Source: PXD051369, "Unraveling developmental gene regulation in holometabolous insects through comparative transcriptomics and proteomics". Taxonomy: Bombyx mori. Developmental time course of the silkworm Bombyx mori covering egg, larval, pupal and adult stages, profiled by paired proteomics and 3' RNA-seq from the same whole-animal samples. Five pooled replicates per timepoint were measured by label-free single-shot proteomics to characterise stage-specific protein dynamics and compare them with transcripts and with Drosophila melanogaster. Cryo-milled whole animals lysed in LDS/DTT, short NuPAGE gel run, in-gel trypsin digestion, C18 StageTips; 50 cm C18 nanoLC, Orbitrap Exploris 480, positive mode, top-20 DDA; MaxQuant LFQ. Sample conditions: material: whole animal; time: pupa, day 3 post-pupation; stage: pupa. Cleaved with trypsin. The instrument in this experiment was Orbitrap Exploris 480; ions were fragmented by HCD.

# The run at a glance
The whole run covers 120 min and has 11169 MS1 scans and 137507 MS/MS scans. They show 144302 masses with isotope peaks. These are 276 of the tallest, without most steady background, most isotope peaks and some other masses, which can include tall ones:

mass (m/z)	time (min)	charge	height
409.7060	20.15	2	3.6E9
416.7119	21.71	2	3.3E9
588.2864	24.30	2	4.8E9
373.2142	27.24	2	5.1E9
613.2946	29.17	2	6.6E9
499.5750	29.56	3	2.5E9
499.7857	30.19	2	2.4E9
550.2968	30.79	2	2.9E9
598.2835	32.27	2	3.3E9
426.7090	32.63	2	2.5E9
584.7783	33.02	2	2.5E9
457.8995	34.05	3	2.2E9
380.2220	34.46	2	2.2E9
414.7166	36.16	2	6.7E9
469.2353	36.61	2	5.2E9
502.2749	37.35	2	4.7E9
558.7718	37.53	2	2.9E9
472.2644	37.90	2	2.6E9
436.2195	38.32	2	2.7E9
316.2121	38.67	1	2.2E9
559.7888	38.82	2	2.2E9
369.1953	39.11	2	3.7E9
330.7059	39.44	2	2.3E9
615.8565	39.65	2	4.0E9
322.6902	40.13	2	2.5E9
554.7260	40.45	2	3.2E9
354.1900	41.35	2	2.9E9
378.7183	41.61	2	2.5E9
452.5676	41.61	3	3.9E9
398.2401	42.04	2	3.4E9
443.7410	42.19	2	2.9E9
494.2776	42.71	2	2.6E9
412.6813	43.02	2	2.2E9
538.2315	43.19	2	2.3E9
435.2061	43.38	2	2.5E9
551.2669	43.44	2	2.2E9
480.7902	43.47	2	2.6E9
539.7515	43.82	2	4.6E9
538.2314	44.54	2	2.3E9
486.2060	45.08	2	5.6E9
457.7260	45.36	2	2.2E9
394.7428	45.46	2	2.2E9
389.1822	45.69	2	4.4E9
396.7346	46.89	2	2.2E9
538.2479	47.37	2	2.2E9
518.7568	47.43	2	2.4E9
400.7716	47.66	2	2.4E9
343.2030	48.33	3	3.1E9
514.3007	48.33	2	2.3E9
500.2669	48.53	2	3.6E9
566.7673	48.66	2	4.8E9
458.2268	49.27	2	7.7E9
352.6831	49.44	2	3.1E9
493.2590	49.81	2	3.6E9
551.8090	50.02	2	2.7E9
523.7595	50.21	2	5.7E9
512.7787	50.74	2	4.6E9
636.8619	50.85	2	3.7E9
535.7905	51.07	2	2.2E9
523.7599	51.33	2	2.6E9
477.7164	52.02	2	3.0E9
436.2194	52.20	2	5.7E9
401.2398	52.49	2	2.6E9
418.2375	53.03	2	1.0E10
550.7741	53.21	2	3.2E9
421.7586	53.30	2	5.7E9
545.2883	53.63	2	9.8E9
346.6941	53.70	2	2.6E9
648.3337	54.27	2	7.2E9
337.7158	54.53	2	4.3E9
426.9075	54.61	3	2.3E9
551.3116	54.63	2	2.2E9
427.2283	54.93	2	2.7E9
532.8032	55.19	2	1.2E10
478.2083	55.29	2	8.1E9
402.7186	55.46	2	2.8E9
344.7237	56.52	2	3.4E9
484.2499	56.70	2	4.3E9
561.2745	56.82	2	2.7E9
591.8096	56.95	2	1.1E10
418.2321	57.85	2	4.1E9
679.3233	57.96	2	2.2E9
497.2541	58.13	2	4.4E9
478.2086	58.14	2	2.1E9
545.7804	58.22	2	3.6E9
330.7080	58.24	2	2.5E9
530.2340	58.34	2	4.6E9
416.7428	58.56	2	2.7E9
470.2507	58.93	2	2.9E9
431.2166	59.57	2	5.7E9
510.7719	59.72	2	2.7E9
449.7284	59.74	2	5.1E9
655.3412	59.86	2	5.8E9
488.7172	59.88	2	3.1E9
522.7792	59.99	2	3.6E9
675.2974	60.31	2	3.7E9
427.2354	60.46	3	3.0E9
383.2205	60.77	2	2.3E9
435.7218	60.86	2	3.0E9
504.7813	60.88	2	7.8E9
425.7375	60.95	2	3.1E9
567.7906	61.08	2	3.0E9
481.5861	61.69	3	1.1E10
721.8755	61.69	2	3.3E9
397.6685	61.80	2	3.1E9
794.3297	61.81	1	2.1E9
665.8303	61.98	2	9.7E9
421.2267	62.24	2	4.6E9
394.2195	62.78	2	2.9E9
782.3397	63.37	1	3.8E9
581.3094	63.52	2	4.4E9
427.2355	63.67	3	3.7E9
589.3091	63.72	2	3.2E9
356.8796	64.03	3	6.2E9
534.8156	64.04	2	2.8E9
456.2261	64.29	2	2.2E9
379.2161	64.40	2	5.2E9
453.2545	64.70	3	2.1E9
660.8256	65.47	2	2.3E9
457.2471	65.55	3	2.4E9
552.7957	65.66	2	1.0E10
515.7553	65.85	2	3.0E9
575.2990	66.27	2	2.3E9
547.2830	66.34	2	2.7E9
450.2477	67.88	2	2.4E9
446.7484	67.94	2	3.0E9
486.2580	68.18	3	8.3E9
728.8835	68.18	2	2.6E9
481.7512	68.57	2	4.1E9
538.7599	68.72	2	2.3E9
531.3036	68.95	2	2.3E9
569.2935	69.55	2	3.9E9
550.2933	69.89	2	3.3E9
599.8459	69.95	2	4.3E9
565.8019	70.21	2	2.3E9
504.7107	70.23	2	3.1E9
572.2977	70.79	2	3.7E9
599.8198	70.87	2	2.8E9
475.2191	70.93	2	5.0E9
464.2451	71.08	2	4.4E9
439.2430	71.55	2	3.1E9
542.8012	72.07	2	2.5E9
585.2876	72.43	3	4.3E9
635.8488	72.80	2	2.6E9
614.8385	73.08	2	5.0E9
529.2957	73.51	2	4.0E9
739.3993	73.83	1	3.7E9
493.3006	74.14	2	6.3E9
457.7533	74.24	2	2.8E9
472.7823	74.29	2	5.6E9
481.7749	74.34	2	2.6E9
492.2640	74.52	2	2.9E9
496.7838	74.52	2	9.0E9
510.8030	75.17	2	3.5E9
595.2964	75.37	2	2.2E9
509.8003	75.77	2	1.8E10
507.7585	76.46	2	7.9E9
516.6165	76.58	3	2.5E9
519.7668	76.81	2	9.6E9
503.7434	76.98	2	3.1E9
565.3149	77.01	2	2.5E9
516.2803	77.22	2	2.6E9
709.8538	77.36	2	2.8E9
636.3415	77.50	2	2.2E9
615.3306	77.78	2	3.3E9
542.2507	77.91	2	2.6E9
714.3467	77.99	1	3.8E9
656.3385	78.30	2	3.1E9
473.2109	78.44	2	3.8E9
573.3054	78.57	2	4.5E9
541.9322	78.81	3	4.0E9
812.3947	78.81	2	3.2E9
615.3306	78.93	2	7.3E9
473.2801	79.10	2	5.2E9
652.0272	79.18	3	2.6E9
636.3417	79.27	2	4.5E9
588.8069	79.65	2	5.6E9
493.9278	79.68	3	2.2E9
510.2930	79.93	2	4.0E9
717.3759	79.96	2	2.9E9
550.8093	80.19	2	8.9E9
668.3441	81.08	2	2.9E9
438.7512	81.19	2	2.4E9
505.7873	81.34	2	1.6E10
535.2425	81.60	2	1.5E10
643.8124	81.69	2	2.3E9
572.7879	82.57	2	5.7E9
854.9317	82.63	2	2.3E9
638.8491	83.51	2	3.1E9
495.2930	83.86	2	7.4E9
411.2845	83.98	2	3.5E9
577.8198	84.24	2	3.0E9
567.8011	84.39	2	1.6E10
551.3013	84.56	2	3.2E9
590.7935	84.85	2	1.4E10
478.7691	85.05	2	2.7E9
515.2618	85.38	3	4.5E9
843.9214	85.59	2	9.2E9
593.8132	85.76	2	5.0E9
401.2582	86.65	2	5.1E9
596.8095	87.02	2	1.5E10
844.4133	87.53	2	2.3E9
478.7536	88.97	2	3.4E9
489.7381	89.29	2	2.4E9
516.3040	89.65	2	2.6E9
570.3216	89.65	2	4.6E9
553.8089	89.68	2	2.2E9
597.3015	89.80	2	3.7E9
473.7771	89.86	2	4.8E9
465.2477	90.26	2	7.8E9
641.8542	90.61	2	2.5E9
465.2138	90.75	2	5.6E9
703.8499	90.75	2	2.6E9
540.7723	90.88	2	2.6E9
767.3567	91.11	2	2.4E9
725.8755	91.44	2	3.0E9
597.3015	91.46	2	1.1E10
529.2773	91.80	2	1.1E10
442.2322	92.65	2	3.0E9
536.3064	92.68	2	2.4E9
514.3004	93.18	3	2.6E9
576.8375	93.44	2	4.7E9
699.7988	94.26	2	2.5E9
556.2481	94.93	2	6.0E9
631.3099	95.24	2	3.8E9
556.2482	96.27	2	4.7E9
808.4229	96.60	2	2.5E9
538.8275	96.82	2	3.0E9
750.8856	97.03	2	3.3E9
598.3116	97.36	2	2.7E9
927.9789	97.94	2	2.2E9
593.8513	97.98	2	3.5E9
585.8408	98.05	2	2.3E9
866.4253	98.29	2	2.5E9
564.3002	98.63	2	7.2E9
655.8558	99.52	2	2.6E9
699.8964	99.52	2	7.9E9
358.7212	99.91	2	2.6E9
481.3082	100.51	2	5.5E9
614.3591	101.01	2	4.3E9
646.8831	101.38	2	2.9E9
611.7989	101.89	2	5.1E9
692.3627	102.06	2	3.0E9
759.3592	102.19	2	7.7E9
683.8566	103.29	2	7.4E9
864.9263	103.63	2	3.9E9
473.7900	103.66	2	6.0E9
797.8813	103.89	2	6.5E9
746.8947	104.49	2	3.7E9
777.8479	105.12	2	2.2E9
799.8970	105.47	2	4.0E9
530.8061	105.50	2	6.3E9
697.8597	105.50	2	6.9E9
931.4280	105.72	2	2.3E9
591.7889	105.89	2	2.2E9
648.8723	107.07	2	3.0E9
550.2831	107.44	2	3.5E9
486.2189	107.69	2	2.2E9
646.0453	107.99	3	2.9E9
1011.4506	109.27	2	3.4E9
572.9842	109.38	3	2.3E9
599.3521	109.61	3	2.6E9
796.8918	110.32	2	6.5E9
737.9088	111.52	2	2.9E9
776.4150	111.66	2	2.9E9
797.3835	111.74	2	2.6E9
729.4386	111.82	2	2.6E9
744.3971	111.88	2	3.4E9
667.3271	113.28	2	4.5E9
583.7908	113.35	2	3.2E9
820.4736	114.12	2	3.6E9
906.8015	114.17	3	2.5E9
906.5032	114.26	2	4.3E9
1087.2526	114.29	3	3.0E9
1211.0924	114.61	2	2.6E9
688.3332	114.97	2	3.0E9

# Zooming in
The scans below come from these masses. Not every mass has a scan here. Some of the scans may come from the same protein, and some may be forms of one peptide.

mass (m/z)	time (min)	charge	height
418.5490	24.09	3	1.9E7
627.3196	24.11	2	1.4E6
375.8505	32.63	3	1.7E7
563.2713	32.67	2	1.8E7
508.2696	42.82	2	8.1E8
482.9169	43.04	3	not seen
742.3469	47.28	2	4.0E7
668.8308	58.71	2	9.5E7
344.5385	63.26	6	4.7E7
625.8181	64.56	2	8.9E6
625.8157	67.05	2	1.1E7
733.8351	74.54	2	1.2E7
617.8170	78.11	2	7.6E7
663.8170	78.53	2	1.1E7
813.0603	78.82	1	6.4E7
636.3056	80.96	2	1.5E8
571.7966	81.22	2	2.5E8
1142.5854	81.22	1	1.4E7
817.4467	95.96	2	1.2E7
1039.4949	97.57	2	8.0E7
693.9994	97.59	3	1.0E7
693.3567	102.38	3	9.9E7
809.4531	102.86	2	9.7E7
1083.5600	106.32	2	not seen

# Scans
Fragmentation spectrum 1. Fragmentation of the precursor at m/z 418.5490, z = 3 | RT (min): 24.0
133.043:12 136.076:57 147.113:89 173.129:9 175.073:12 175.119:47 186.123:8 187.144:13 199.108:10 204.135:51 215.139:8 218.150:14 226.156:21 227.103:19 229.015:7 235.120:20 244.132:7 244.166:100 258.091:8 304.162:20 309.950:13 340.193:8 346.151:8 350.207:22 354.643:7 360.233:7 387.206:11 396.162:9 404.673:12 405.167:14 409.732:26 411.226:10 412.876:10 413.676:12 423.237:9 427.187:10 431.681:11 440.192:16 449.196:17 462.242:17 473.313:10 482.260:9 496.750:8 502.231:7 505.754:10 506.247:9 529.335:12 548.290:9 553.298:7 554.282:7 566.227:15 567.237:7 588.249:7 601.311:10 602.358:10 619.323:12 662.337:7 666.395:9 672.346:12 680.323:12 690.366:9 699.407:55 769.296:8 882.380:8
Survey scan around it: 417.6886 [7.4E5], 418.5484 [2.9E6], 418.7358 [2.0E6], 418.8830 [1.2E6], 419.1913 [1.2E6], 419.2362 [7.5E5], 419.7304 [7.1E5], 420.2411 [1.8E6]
Annotated peaks: 133.04: C(cam) immonium, 147.11: y1, 226.16: y2-H2O, 227.10: b2-NH3, 244.13: b2, 244.17: y2, 354.64: b6-NH3(2+), 404.67: b7-H2O(2+), 405.17: b7-NH3(2+), 412.88: p-NH3(3+), 413.68: b7(2+), 423.24: internal HTAL, 440.19: b8-H2O(2+), 449.20: b8(2+), 462.24: y8(2+), 496.75: y9-H2O(2+), 505.75: y9(2+), 529.34: y5, 567.24: internal PC(cam)HTA, 588.25: b5, 666.40: y6, 680.32: internal PC(cam)HTAL
Interpretation: KDSPC(cam)HTALPK
Chance of being right: 0.99
From: 27 kDa glycoprotein (Q8T113)

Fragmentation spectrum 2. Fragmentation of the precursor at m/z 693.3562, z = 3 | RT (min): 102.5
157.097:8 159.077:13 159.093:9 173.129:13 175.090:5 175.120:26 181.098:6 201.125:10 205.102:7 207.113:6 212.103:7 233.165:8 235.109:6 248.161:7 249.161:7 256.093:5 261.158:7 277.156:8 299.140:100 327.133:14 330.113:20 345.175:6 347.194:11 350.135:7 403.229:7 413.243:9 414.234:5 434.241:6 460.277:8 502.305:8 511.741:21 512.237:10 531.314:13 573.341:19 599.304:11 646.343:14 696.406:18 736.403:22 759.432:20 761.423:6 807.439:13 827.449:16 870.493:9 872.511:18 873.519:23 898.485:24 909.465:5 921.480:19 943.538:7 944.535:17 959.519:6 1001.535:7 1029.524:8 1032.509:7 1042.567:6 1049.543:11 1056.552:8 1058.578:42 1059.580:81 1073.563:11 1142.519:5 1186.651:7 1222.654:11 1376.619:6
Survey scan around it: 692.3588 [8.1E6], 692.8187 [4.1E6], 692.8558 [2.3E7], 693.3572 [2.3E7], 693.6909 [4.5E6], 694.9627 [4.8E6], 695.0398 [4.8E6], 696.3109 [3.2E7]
Annotated peaks: 175.12: y1, 403.23: y3, 502.31: y4, 573.34: y5, 696.41: b6, 736.40: y6, 807.44: y7, 827.45: b7, 870.49: a8, 898.49: b8, 921.48: y8, 1001.54: a9, 1029.52: b9, 1032.51: y9-NH3, 1049.54: y9
Interpretation: ERLPSLMAMQNAYAVLDR
Chance of being right: 0.99
From: 32 kDa apolipoprotein (B9VTR5)
Further peaks fit a co-eluting peptide: YYNALLDALAEK/2 at m/z 692.36, with 327.13: b2, 347.19: y3, 460.28: y4, 531.31: y5, 646.34: y6, 759.43: y7, 872.51: y8

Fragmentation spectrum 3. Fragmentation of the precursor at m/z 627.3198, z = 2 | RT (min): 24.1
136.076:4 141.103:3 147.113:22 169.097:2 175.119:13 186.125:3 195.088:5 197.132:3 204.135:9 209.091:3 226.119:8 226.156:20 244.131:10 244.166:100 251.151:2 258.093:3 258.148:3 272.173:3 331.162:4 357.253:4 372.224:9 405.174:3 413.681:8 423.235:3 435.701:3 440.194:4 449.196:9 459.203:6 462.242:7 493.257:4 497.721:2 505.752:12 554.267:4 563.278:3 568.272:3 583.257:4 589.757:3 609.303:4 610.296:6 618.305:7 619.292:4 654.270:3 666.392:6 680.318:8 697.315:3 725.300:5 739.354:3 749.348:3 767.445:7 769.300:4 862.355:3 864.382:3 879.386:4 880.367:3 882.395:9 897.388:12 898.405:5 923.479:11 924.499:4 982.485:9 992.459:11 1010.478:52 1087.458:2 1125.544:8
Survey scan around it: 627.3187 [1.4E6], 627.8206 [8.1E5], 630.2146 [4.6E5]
The same neutral mass as scan 1, in a different charge state and at about the same time. Shared peaks include that scan's b2, b7(2+), b8(2+), y1, y2, y6, y8(2+) and y9(2+).
Annotated peaks: 147.11: y1, 226.12: b2-H2O, 226.16: y2-H2O, 244.13: b2, 244.17: y2, 258.09: internal PC(cam), 331.16: b3, 357.25: y3, 405.17: b7-NH3(2+), 413.68: b7(2+), 423.24: internal HTAL, 440.19: b8-H2O(2+), 449.20: b8(2+), 462.24: y8(2+), 505.75: y9(2+), 554.27: b10(2+), 563.28: y10(2+), 618.31: p-H2O(2+), 666.39: y6, 680.32: internal PC(cam)HTAL, 725.30: b6, 879.39: b8-H2O, 880.37: b8-NH3, 897.39: b8, 923.48: y8, 982.49: a9, 992.46: b9-H2O, 1010.48: b9, 1125.54: y10
Interpretation: KDSPC(cam)HTALPK
Chance of being right: 0.99
From: 27 kDa glycoprotein (Q8T113)

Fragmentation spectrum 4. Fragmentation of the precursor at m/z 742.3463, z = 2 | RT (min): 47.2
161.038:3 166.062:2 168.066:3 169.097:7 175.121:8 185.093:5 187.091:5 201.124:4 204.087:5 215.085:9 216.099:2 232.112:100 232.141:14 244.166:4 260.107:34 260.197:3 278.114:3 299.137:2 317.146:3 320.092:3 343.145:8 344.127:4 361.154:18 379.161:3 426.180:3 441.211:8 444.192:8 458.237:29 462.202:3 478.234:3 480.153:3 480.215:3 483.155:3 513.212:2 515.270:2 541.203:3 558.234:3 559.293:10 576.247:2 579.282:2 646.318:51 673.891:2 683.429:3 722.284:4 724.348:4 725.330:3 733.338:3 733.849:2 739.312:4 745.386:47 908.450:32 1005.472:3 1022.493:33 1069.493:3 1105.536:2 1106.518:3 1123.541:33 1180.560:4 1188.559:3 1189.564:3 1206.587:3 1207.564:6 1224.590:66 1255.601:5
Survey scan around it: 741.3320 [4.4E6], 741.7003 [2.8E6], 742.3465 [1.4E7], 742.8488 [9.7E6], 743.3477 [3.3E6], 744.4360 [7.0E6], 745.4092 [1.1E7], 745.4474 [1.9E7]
Annotated peaks: 175.12: y1, 201.12: internal VT, 216.10: internal TN, 232.11: a2, 232.14: y2, 260.11: b2, 278.11: internal NY, 299.14: internal TTN-H2O, 317.15: internal TTN, 343.15: b3-H2O, 361.15: b3, 379.16: internal TNY, 441.21: y4-NH3, 444.19: b4-H2O, 458.24: y4, 462.20: b4, 478.23: internal TNYV, 558.23: b5-H2O, 576.25: b5, 646.32: y6, 722.28: b6-NH3, 733.34: p-H2O(2+), 739.31: b6, 745.39: y7, 908.45: y8, 1005.47: y9-NH3, 1022.49: y9, 1105.54: y10-H2O, 1106.52: y10-NH3, 1123.54: y10, 1206.59: y11-H2O, 1207.56: y11-NH3, 1224.59: y11
Interpretation: C(cam)VTTNYVSTPEGR
Chance of being right: 0.99
From: 32 kDa apolipoprotein (B9VTR5)

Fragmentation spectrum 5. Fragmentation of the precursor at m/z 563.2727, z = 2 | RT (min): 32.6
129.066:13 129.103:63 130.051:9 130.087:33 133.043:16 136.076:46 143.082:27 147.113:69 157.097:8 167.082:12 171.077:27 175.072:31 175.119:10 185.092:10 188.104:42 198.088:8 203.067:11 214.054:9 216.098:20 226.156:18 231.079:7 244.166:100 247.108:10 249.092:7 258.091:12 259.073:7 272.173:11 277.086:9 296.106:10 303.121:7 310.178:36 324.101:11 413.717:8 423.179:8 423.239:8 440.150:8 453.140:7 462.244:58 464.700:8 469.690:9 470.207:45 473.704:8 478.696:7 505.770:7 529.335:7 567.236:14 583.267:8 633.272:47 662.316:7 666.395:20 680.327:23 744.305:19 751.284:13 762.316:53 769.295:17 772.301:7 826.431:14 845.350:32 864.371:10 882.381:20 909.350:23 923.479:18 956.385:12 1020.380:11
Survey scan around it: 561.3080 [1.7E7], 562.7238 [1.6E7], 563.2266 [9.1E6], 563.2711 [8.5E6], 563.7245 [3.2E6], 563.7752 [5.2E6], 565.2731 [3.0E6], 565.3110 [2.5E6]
Relative to scan 3, this peptide measures about 128.09 Da lighter. Recurring here: scan 3's y1, y2, y6, y8 and y8(2+). Shifted by that mass: that scan's b3 to 203.07 (b2 here), b8 to 769.30 (b7 here), b9 to 882.38 (b8 here).
Annotated peaks: 129.10: y1-H2O, 130.09: y1-NH3, 133.04: C(cam) immonium, 147.11: y1, 175.07: a2, 203.07: b2, 226.16: y2-H2O, 244.17: y2, 413.72: y7(2+), 423.24: internal HTAL, 462.24: y8(2+), 529.34: y5, 567.24: internal PC(cam)HTA, 666.40: y6, 751.28: b7-H2O, 769.30: b7, 826.43: y7, 864.37: b8-H2O, 882.38: b8, 923.48: y8
Interpretation: DSPC(cam)HTALPK
Chance of being right: 0.99
From: 27 kDa glycoprotein (Q8T113)
Further peaks fit a co-eluting peptide: NTM(ox)EYC(cam)YK/2 at m/z 562.72, with 216.10: b2, 310.18: y2, 470.21: y3, 633.27: y4, 762.32: y5, 909.35: y6

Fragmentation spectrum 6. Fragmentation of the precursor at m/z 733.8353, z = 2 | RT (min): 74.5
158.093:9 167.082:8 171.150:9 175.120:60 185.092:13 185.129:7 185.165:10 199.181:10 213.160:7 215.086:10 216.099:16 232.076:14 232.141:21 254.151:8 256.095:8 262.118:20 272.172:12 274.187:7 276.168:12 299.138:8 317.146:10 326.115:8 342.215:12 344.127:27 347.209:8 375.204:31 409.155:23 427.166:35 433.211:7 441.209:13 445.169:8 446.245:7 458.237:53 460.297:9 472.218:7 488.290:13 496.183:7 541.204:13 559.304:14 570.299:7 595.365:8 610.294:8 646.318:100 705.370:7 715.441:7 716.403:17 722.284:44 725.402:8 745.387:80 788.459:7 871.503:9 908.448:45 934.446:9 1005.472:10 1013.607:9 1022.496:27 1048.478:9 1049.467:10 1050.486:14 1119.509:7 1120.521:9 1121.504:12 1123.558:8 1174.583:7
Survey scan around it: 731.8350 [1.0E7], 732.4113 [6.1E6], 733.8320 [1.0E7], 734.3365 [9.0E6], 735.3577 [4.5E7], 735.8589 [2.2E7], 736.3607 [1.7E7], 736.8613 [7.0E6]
Compared with scan 4, the neutral mass is about 17.02 Da lighter. Shared peaks include that scan's y1, y2, y4, y6, y7, y8 and y9. Moved by the same mass: scan 4's b3 to 344.13, b6 to 722.28.
Annotated peaks: 158.09: y1-NH3, 175.12: y1, 215.09: a2, 216.10: internal TN, 232.14: y2, 299.14: internal TTN-H2O, 317.15: internal TTN, 326.12: b3-H2O, 344.13: b3, 427.17: b4-H2O, 441.21: y4-NH3, 458.24: y4, 541.20: b5-H2O, 646.32: y6, 722.28: b6, 745.39: y7, 908.45: y8, 1005.47: y9-NH3, 1022.50: y9
Interpretation: C(pyrocam)VTTNYVSTPEGR
Chance of being right: 0.70
From: 32 kDa apolipoprotein (B9VTR5), if the peptide is right

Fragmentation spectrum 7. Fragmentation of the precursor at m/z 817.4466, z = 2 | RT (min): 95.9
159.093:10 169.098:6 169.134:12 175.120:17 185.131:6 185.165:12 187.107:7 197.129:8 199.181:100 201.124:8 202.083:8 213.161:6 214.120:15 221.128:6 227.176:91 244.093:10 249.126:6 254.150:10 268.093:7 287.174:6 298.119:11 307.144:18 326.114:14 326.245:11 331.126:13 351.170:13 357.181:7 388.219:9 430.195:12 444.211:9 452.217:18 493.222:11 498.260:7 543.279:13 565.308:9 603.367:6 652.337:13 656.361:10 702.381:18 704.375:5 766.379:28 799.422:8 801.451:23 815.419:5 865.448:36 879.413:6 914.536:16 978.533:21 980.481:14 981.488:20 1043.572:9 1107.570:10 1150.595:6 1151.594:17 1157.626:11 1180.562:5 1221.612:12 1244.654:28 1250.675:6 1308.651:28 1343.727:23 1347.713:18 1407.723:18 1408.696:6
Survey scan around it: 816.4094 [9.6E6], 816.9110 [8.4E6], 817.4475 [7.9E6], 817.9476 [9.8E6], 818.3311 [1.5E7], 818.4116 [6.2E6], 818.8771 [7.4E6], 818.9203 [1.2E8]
Annotated peaks: 169.10: internal VS-H2O, 185.17: internal IV-CO, 187.11: internal VS, 199.18: a2, 201.12: internal SL, 202.08: internal SN, 213.16: internal IV, 214.12: internal VN, 227.18: b2, 244.09: internal NE, 287.17: y3-CH4SO, 326.25: b3, 331.13: internal SNE, 351.17: y3, 388.22: y4-CH4SO, 430.20: internal VSNE, 444.21: internal SNEI, 452.22: y4, 565.31: y5, 652.34: y6, 656.36: b6, 702.38: y7-CH4SO, 766.38: y7, 801.45: y8-CH4SO, 865.45: y8, 914.54: y9-CH4SO, 978.53: y9, 1043.57: y10-CH4SO, 1107.57: y10, 1157.63: y11-CH4SO, 1221.61: y11, 1244.65: y12-CH4SO, 1308.65: y12, 1343.73: y13-CH4SO, 1407.72: y13
Interpretation: IIVSNEIVNSLTGM(ox)K
Chance of being right: 0.99
From: 32 kDa apolipoprotein (B9VTR5)

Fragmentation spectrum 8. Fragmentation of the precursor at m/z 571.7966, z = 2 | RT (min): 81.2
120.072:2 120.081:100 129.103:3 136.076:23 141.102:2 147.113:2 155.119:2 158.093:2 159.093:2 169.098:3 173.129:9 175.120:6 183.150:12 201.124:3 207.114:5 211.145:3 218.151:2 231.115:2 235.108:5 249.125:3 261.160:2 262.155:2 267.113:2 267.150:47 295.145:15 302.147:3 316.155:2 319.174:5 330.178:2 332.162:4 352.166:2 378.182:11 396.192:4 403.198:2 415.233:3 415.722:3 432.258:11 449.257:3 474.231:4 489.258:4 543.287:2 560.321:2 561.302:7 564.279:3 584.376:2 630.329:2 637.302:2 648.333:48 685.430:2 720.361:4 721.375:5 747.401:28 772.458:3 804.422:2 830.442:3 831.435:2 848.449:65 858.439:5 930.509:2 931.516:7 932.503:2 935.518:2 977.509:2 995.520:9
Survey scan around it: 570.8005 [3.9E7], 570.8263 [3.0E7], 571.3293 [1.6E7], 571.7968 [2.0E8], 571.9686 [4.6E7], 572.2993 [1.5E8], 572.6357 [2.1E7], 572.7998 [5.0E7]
Annotated peaks: 120.08: F immonium, 158.09: y1-NH3, 173.13: internal TV-CO, 175.12: y1, 201.12: internal TV, 231.12: internal FT-H2O, 249.13: internal FT, 262.16: y2, 267.15: a2, 295.15: b2, 302.15: y3-NH3, 316.16: y6-NH3(2+), 319.17: y3, 378.18: b3-H2O, 396.19: b3, 415.23: y4-NH3, 415.72: y8-H2O(2+), 432.26: y4, 489.26: y9-H2O(2+), 543.29: y5-H2O, 561.30: y5, 564.28: b5-H2O, 630.33: y6-H2O, 648.33: y6, 747.40: y7, 830.44: y8-H2O, 848.45: y8, 977.51: y9-H2O, 995.52: y9
Interpretation: FFTVSELGSR
Chance of being right: 0.99
From: 32 kDa apolipoprotein (B9VTR5)

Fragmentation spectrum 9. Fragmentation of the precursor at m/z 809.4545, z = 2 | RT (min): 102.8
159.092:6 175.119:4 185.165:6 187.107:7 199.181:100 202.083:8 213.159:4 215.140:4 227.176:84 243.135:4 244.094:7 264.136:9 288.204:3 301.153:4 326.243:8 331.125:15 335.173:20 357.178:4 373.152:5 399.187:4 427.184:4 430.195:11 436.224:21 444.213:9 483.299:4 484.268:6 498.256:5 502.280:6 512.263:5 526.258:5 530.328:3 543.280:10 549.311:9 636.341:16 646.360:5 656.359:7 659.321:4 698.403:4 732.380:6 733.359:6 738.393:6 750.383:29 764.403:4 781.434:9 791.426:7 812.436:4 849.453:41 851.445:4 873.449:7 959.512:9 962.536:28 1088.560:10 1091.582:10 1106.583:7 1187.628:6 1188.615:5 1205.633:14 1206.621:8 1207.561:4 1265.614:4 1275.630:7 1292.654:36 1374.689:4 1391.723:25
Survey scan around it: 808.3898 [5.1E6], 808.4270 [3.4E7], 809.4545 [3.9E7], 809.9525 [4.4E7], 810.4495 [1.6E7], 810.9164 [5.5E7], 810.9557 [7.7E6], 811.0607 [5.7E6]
Compared with scan 7, this peptide measures about 15.98 Da lighter. Shared peaks include scan 7's b2, b3 and b6. Shifted by that mass: scan 7's y4 to 436.22, y5 to 549.31, y6 to 636.34, y7 to 750.38, y8 to 849.45.
Annotated peaks: 185.17: internal IV-CO, 187.11: internal VS, 199.18: a2, 202.08: internal SN, 213.16: internal IV, 215.14: internal LT, 227.18: b2, 243.14: internal EI, 244.09: internal NE, 301.15: internal VSN, 326.24: b3, 331.13: internal SNE, 335.17: y3, 357.18: internal NEI, 430.20: internal VSNE, 436.22: y4, 444.21: internal SNEI, 549.31: y5, 636.34: y6, 656.36: b6, 732.38: y7-H2O, 733.36: y7-NH3, 750.38: y7, 849.45: y8, 962.54: y9, 1091.58: y10, 1205.63: y11, 1275.63: y12-NH3, 1292.65: y12, 1374.69: y13-NH3, 1391.72: y13
Interpretation: IIVSNEIVNSLTGMK
Chance of being right: 0.90
From: 32 kDa apolipoprotein (B9VTR5)
Further peaks fit a co-eluting peptide: FGGLHFFNPVPVMR/2 at m/z 809.42, with 175.12: y1, 502.28: y4, 512.26: b5, 698.40: y6, 959.51: y8, 1106.58: y9

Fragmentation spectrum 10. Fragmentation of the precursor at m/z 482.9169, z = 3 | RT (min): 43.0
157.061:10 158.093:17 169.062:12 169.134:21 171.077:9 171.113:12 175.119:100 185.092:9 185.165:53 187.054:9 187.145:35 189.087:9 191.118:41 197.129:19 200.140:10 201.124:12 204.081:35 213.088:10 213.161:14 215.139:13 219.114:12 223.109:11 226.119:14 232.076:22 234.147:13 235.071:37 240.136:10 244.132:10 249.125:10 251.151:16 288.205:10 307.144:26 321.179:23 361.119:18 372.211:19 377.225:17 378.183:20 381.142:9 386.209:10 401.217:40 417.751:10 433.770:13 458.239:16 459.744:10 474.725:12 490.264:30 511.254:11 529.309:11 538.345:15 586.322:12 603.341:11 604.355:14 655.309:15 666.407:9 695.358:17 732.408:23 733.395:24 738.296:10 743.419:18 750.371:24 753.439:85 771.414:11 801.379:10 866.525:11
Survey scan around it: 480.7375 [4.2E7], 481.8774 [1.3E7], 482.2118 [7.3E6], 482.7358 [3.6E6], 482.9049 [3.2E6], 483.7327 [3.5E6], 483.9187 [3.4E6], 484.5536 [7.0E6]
Annotated peaks: 158.09: a2, 169.06: b2-NH3, 175.12: y1, 386.21: y6(2+), 401.22: y3, 459.74: y7(2+), 511.25: b5-H2O, 529.31: y4, 771.41: y6
Interpretation: QGTELFNQKPER
Chance of being right: 0.90
From: SEC7 domain-containing protein (A0A8R2M4M9)

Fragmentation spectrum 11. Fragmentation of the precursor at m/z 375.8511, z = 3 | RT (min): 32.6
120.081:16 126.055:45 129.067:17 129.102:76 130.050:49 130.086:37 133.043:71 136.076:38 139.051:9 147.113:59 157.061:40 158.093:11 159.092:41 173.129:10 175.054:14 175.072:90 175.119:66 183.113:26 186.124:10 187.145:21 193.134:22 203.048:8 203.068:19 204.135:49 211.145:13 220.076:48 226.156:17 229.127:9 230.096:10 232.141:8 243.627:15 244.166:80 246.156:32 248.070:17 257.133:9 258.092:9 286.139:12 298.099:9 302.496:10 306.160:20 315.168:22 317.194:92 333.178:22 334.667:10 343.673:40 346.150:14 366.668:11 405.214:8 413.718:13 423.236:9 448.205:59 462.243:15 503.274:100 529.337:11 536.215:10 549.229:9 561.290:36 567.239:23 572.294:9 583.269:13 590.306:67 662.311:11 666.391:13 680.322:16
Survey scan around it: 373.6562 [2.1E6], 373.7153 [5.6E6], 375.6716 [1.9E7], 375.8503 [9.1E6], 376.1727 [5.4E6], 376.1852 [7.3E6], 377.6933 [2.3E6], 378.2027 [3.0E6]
Same neutral mass as scan 5, in a different charge state and at about the same time. The peaks in common include that scan's b2, y1, y2, y5, y6, y7(2+) and y8(2+).
Annotated peaks: 129.10: y1-H2O, 130.09: y1-NH3, 133.04: C(cam) immonium, 147.11: y1, 175.07: a2, 203.07: b2, 226.16: y2-H2O, 244.17: y2, 413.72: y7(2+), 462.24: y8(2+), 529.34: y5, 666.39: y6
Interpretation: DSPC(cam)HTALPK
Chance of being right: 0.99
From: 27 kDa glycoprotein (Q8T113)

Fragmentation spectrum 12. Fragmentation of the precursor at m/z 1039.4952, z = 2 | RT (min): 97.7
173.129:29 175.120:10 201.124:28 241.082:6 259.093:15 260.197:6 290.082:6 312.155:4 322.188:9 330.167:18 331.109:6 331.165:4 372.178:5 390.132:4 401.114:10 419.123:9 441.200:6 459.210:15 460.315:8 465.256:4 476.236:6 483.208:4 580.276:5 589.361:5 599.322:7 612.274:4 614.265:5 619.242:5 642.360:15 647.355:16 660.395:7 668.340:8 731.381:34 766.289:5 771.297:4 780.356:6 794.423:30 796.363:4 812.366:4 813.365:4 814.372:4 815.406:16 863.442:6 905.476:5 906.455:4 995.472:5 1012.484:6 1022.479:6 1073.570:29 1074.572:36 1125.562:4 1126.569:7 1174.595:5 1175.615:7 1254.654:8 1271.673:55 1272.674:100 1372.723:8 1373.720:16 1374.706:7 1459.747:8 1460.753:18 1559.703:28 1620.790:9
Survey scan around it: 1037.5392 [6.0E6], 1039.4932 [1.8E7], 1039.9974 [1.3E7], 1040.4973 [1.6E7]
Annotated peaks: 173.13: a2, 201.12: b2, 260.20: y2, 312.16: b3-H2O, 330.17: b3, 372.18: internal LEE, 401.11: internal EEC(cam)-H2O, 419.12: internal EEC(cam), 441.20: b4-H2O, 459.21: b4, 460.32: y4, 589.36: y5, 614.27: internal PANMAE, 619.24: b5, 660.40: y6, 905.48: y8, 1073.57: y10, 1074.57: y10 13C, 1254.65: y12-NH3, 1271.67: y12, 1372.72: y13, 1459.75: y14
Interpretation: SLEEC(cam)STPTPANMAESLIK
Chance of being right: 0.99
From: 27 kDa glycoprotein (Q8T113)

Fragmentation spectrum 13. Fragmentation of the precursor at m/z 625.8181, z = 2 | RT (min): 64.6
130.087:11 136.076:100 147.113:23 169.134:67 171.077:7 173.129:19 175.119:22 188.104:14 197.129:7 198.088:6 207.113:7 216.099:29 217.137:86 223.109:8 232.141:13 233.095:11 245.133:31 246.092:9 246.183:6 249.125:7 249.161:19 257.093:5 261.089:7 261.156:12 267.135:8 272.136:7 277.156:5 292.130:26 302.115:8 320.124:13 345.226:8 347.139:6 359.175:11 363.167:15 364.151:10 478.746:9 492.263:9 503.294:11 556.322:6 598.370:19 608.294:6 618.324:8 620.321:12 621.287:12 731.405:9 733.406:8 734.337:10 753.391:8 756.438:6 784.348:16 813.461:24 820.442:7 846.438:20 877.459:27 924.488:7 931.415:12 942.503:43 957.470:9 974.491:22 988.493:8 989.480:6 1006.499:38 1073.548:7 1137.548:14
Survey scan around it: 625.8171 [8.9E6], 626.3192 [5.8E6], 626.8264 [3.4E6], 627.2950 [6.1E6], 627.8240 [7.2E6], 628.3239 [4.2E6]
Annotated peaks: 175.12: y1, 217.14: a2, 232.14: y2, 245.13: b2, 345.23: y3, 492.26: y4, 556.32: y5-CH4SO, 620.32: y5, 733.41: y6, 756.44: y7-CH4SO, 813.46: y8-CH4SO, 820.44: y7, 877.46: y8, 942.50: y9-CH4SO, 988.49: y9-H2O, 989.48: y9-NH3, 1006.50: y9, 1073.55: y10-CH4SO, 1137.55: y10
Interpretation: LMEGSLQM(ox)IGR
Chance of being right: 0.99
From: 32 kDa apolipoprotein (B9VTR5)
Further peaks fit a co-eluting peptide: IYQDLDLTNR/2 at m/z 625.82, with 277.16: b2, 503.29: y4, 618.32: y5, 731.41: y6, 846.44: y7, 974.49: y8

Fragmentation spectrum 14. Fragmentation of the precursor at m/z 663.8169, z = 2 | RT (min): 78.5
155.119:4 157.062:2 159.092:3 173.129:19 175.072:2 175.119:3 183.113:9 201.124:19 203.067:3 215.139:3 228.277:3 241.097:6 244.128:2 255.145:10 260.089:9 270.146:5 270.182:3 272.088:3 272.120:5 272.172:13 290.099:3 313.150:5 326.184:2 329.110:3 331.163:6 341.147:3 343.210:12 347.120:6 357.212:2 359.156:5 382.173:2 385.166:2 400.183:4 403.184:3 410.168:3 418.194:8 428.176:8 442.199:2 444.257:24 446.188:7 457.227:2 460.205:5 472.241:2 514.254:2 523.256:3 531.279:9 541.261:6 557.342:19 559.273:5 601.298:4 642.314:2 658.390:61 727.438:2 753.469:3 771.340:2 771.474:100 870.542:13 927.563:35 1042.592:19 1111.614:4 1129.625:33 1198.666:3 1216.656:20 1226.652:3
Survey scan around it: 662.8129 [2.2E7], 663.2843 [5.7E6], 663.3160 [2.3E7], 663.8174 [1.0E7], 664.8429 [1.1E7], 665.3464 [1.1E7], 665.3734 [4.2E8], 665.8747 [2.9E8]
Annotated peaks: none
Interpretation: not identified

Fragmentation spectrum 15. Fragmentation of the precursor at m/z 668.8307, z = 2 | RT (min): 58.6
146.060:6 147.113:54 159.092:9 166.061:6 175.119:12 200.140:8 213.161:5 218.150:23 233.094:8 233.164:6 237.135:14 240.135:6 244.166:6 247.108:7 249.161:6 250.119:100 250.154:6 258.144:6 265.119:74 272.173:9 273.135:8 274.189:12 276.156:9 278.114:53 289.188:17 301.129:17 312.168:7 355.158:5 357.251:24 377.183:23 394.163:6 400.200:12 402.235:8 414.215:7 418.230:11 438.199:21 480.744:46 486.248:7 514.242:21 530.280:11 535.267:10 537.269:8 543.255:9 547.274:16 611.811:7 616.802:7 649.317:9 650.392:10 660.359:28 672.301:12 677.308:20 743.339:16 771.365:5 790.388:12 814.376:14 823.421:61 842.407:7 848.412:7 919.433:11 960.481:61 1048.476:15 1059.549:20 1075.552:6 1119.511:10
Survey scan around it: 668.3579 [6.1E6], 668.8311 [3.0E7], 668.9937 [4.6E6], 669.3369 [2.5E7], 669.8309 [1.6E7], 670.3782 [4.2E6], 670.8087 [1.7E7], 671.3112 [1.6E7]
Annotated peaks: 147.11: y1, 200.14: y2-H2O, 218.15: y2, 237.14: internal VH, 250.12: a2, 273.14: internal HY-CO, 278.11: b2, 289.19: y3, 301.13: internal HY, 377.18: b3, 400.20: internal YVH, 414.22: internal HYI, 418.23: y4, 480.74: y8(2+), 486.25: a4, 514.24: b4, 530.28: y9(2+), 543.26: internal HYIE, 547.27: y5, 611.81: y10(2+), 660.36: y6, 677.31: b5, 790.39: b6, 823.42: y7, 919.43: b7, 960.48: y8, 1048.48: b8, 1059.55: y9, 1119.51: b9
Interpretation: NYVHYIEEAAK
Chance of being right: 0.75

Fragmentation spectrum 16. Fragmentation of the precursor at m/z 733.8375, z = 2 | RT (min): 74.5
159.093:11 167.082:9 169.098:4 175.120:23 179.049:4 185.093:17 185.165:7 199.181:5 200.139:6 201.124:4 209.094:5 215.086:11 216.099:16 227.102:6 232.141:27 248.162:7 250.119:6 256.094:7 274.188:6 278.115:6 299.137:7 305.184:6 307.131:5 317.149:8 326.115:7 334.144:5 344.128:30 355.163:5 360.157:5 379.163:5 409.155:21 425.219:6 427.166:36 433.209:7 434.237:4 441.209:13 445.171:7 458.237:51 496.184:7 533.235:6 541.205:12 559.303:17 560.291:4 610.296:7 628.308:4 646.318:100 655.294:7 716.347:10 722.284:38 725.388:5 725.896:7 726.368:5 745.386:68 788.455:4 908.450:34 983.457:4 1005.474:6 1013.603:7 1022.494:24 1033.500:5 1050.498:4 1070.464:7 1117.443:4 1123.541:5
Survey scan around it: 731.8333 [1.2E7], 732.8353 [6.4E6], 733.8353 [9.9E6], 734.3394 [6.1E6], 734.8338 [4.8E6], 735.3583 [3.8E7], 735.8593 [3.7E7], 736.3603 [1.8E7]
Relative to scan 4, the neutral mass is about 17.02 Da lighter. Recurring here: that scan's y1, y2, y4, y6, y7, y8, y9 and y10. Shifted by that mass: that scan's b3 to 344.13, b6 to 722.28.
Annotated peaks: 175.12: y1, 201.12: internal VT, 209.09: internal PE-H2O, 215.09: a2, 216.10: internal TN, 227.10: internal PE, 232.14: y2, 250.12: internal NY-CO, 278.12: internal NY, 299.14: internal TTN-H2O, 317.15: internal TTN, 326.12: b3-H2O, 344.13: b3, 379.16: internal TNY, 427.17: b4-H2O, 441.21: y4-NH3, 458.24: y4, 541.21: b5-H2O, 628.31: y6-H2O, 646.32: y6, 722.28: b6, 745.39: y7, 908.45: y8, 1005.47: y9-NH3, 1022.49: y9, 1123.54: y10
Interpretation: C(pyrocam)VTTNYVSTPEGR
Chance of being right: 0.70
From: 32 kDa apolipoprotein (B9VTR5), if the peptide is right

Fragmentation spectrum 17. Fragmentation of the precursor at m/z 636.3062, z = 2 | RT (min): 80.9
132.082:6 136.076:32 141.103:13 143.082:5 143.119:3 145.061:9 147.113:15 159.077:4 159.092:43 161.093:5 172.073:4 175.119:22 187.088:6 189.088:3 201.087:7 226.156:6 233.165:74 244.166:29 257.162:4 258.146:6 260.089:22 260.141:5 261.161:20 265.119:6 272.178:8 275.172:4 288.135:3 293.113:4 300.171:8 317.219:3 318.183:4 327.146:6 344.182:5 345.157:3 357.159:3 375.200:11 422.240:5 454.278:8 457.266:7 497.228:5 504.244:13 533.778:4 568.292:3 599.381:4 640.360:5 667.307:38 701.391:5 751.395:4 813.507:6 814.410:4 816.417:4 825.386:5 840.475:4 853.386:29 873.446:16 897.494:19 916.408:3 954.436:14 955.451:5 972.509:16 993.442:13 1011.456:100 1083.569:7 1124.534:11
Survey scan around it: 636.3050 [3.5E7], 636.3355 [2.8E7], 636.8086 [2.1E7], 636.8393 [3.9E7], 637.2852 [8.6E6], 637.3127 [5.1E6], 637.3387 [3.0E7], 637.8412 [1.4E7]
Annotated peaks: 136.08: Y immonium, 159.08: internal GT, 159.09: W immonium, 175.12: y1, 201.09: internal EA, 233.17: a2, 260.14: internal TW-CO, 261.16: b2, 265.12: internal YE-CO, 288.14: internal TW, 293.11: internal YE, 300.17: b3-H2O, 318.18: b3, 327.15: internal GTW-H2O, 345.16: internal GTW, 375.20: y3, 497.23: y8-H2O(2+), 504.24: y4, 667.31: y5, 853.39: y6, 954.44: y7, 993.44: y8-H2O, 1011.46: y8, 1124.53: y9
Interpretation: FLGTWYEAER
Chance of being right: 0.99
From: 32 kDa apolipoprotein (B9VTR5)
Further peaks fit a co-eluting peptide: STWGSLWHGIK/2 at m/z 636.33, with 147.11: y1, 189.09: b2, 317.22: y3, 454.28: y4, 640.36: y5, 840.48: y7, 897.49: y8, 955.45: b8, 1083.57: y9

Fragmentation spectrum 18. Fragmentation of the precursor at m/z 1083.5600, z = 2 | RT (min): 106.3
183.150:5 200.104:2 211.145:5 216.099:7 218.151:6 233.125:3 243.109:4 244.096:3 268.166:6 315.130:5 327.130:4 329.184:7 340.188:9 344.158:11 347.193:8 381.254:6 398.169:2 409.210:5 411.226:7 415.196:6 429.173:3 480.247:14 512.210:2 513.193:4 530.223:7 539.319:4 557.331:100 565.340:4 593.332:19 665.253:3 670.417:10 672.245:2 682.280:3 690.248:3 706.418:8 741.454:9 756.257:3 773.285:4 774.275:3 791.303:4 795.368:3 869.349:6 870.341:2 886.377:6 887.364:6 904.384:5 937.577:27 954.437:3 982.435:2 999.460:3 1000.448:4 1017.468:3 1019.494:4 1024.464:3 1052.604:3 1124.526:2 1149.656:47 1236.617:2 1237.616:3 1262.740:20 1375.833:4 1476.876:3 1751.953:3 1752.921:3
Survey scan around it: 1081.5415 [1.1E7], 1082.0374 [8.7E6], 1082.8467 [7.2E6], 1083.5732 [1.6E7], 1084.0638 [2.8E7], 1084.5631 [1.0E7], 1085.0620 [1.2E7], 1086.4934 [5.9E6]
Annotated peaks: 183.15: internal LP-CO, 200.10: internal QA, 211.15: internal LP, 216.10: b2, 218.15: y2, 243.11: internal NQ, 268.17: internal PVA, 315.13: internal QAD, 327.13: b3-NH3, 329.18: y3-H2O, 340.19: internal PIE, 344.16: b3, 347.19: y3, 381.25: internal PVAI, 398.17: b4-NH3, 409.21: internal PDPV, 411.23: internal PIEA, 415.20: b4, 429.17: internal NQAD, 480.25: internal PDPVA, 512.21: b5-H2O, 513.19: b5-NH3, 530.22: b5, 539.32: y5-H2O, 557.33: y5, 593.33: internal PDPVAI, 670.42: y6, 672.25: b6-H2O, 690.25: b6, 741.45: y7, 773.29: b7-H2O, 774.28: b7-NH3, 791.30: b7, 886.38: b8-H2O, 887.36: b8-NH3, 904.38: b8, 937.58: y9, 999.46: b9-H2O, 1000.45: b9-NH3, 1017.47: b9, 1052.60: y10, 1149.66: y11, 1262.74: y12, 1375.83: y13, 1476.88: y14
Interpretation: TNQADC(cam)TILPDPVAIPIEAK
Chance of being right: 0.99
From: 32 kDa apolipoprotein (B9VTR5)

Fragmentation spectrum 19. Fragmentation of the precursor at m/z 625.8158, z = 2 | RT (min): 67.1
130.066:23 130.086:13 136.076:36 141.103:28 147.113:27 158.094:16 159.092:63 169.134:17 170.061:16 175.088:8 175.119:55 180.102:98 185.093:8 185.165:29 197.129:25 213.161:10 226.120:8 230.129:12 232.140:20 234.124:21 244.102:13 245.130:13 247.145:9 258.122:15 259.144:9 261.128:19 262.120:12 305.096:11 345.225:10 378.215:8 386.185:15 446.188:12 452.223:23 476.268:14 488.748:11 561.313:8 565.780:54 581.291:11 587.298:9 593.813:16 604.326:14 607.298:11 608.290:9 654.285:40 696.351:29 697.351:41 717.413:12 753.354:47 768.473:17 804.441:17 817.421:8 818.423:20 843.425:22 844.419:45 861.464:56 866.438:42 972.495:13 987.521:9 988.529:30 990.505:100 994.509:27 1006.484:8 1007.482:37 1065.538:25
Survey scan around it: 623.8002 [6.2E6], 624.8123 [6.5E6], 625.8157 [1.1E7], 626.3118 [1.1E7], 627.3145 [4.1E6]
The same precursor as scan 13, but 3 min later. A modification may sit on another residue here, which would move the fragments between the two sites. Recurring here: that scan's y1, y2 and y3.
Annotated peaks: 158.09: y1-NH3, 175.12: y1, 197.13: b2-CH4SO, 232.14: y2, 261.13: b2, 345.23: y3, 476.27: y4, 587.30: y5-NH3, 593.81: p-CH4SO(2+), 604.33: y5, 717.41: y6, 804.44: y7, 861.46: y8, 972.50: y9-H2O, 990.51: y9
Interpretation: LM(ox)EGSLQMIGR
Chance of being right: 0.99
From: 32 kDa apolipoprotein (B9VTR5)
Further peaks fit a co-eluting peptide: WAQLVSDNYR/2 at m/z 626.31, with 258.12: b2, 386.19: b3, 452.22: y3, 654.29: y5, 753.35: y6, 866.44: y7, 1065.54: y9

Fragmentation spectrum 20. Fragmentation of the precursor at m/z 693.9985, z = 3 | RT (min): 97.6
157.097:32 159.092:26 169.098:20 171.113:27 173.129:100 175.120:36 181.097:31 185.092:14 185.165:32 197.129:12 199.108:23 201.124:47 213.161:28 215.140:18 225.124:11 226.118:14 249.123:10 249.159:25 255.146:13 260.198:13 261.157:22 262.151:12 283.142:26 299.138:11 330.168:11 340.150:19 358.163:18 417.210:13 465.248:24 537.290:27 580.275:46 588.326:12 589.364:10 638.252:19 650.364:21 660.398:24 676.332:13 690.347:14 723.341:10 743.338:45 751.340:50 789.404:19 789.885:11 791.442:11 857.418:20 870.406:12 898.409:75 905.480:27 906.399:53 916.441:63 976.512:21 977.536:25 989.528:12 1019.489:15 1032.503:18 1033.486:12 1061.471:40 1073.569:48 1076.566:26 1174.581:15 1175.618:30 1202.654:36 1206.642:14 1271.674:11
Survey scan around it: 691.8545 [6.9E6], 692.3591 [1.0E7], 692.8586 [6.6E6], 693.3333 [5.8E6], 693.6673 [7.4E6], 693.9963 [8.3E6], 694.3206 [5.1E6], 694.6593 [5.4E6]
Annotated peaks: 173.13: a2, 201.12: b2, 260.20: y2, 283.14: internal PAN, 330.17: b3, 537.29: y10(2+), 589.36: y5, 660.40: y6, 791.44: y7, 905.48: y8, 976.51: y9, 1073.57: y10, 1271.67: y12
Interpretation: SLEEC(cam)STPTPANMAESLIK at M+2
Chance of being right: 0.99
From: 27 kDa glycoprotein (Q8T113)

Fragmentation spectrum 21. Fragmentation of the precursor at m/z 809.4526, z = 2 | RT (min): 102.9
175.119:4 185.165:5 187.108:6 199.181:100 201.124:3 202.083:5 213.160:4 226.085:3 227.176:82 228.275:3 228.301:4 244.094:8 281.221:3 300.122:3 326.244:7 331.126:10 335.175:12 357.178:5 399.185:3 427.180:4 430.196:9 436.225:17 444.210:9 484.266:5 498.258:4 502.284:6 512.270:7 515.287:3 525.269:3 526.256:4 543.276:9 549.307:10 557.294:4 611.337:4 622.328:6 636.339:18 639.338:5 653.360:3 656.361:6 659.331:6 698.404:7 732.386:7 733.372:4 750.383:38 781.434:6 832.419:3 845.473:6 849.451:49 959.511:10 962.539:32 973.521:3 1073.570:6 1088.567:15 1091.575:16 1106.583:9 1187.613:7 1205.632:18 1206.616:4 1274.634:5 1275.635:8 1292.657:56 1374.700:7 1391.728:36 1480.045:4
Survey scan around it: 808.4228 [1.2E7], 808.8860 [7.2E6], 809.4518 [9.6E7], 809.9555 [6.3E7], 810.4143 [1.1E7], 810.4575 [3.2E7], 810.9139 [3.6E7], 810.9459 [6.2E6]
Same precursor as scan 9 and at about the same time. Shared peaks include scan 9's y6, y7, y8, y9, y10, y11, y12 and y13.
Annotated peaks: 185.17: internal IV-CO, 187.11: internal VS, 199.18: a2, 201.12: internal SL, 202.08: internal SN, 213.16: internal IV, 227.18: b2, 244.09: internal NE, 326.24: b3, 331.13: internal SNE, 335.18: y3, 357.18: internal NEI, 430.20: internal VSNE, 436.23: y4, 444.21: internal SNEI, 549.31: y5, 636.34: y6, 639.34: b6-NH3, 656.36: b6, 750.38: y7, 832.42: y8-NH3, 849.45: y8, 962.54: y9, 1073.57: y10-H2O, 1091.58: y10, 1187.61: y11-H2O, 1205.63: y11, 1274.63: y12-H2O, 1275.64: y12-NH3, 1292.66: y12, 1374.70: y13-NH3, 1391.73: y13
Interpretation: IIVSNEIVNSLTGMK
Chance of being right: 0.99
From: 32 kDa apolipoprotein (B9VTR5)
Further peaks fit a co-eluting peptide: FGGLHFFNPVPVMR/2 at m/z 809.42, with 175.12: y1, 502.28: y4, 659.33: b6, 698.40: y6, 959.51: y8, 1106.58: y9

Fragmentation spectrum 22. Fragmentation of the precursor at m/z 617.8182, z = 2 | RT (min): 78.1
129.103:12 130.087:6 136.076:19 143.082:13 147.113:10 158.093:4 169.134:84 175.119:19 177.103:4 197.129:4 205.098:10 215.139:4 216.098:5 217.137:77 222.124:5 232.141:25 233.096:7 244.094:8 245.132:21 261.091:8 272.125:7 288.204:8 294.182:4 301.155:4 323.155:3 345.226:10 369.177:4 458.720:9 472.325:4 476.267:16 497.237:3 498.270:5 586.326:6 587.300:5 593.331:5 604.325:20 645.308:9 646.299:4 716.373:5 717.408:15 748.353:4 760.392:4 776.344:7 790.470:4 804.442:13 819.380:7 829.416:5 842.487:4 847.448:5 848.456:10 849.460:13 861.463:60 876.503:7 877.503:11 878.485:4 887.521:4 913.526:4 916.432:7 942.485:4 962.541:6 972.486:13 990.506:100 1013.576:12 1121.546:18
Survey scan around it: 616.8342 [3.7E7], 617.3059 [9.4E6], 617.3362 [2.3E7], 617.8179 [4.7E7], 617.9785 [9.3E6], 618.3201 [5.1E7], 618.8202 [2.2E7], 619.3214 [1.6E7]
Compared with scan 19, the neutral mass is about 16.00 Da lighter. Recurring here: scan 19's y2, y3, y4, y5, y6, y7, y8 and y9. Shifted by that mass: that scan's b2 to 245.13.
Annotated peaks: 158.09: y1-NH3, 175.12: y1, 217.14: a2, 232.14: y2, 233.10: internal ME-CO, 245.13: b2, 261.09: internal ME, 345.23: y3, 476.27: y4, 587.30: y5-NH3, 604.33: y5, 717.41: y6, 804.44: y7, 861.46: y8, 972.49: y9-H2O, 990.51: y9, 1121.55: y10
Interpretation: LMEGSLQMIGR
Chance of being right: 0.99
From: 32 kDa apolipoprotein (B9VTR5)

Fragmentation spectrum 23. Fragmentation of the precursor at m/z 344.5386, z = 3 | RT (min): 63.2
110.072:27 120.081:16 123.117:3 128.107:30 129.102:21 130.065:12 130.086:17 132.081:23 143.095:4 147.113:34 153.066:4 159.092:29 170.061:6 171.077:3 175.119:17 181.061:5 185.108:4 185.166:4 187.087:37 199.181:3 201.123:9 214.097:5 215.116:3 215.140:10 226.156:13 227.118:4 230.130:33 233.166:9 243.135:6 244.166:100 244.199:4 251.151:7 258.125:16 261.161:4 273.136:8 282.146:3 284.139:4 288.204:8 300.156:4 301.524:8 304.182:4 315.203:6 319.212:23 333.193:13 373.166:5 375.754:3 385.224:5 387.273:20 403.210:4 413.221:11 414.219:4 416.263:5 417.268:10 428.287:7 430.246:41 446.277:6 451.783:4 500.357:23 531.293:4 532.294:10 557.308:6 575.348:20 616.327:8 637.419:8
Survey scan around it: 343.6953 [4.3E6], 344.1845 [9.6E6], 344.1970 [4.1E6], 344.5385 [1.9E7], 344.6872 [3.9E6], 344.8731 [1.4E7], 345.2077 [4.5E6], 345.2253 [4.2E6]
Annotated peaks: none
Interpretation: unidentified

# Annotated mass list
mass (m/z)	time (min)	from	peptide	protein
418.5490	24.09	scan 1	KDSPC(cam)HTALPK	27 kDa glycoprotein (Q8T113)
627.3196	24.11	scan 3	KDSPC(cam)HTALPK	27 kDa glycoprotein (Q8T113)
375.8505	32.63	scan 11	DSPC(cam)HTALPK	27 kDa glycoprotein (Q8T113)
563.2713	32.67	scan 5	DSPC(cam)HTALPK	27 kDa glycoprotein (Q8T113)
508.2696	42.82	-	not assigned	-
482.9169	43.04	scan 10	QGTELFNQKPER	SEC7 domain-containing protein (A0A8R2M4M9)
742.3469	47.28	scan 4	C(cam)VTTNYVSTPEGR	32 kDa apolipoprotein (B9VTR5)
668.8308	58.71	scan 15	NYVHYIEEAAK (uncertain)	-
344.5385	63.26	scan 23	not assigned	-
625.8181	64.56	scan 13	LMEGSLQM(ox)IGR	32 kDa apolipoprotein (B9VTR5)
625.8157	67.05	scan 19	LM(ox)EGSLQMIGR	32 kDa apolipoprotein (B9VTR5)
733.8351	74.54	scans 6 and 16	C(pyrocam)VTTNYVSTPEGR (uncertain)	32 kDa apolipoprotein (B9VTR5), if the peptide is right
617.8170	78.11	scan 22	LMEGSLQMIGR	32 kDa apolipoprotein (B9VTR5)
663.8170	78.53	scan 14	not assigned	-
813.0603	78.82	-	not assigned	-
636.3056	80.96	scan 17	FLGTWYEAER	32 kDa apolipoprotein (B9VTR5)
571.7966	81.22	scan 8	FFTVSELGSR	32 kDa apolipoprotein (B9VTR5)
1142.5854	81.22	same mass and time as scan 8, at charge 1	FFTVSELGSR	32 kDa apolipoprotein (B9VTR5)
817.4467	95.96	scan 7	IIVSNEIVNSLTGM(ox)K	32 kDa apolipoprotein (B9VTR5)
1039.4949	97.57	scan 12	SLEEC(cam)STPTPANMAESLIK	27 kDa glycoprotein (Q8T113)
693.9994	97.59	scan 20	SLEEC(cam)STPTPANMAESLIK at M+2	27 kDa glycoprotein (Q8T113)
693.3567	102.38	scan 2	ERLPSLMAMQNAYAVLDR	32 kDa apolipoprotein (B9VTR5)
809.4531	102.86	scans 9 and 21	IIVSNEIVNSLTGMK	32 kDa apolipoprotein (B9VTR5)
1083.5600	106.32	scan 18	TNQADC(cam)TILPDPVAIPIEAK	32 kDa apolipoprotein (B9VTR5)

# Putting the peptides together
- Scans 1, 3, 5, 11, 12 and 20: 3 peptides of 27 kDa glycoprotein (Q8T113). These scans cover residues 193-211 and 215-225 of its 227 residues.
- Scans 2, 4, 7, 8, 9, 13, 17, 18, 19, 21 and 22: 7 peptides of 32 kDa apolipoprotein (B9VTR5). These scans cover residues 37-84, 86-96, 150-167 and 178-197 of its 285 residues. Scans 6 and 16 may belong here too.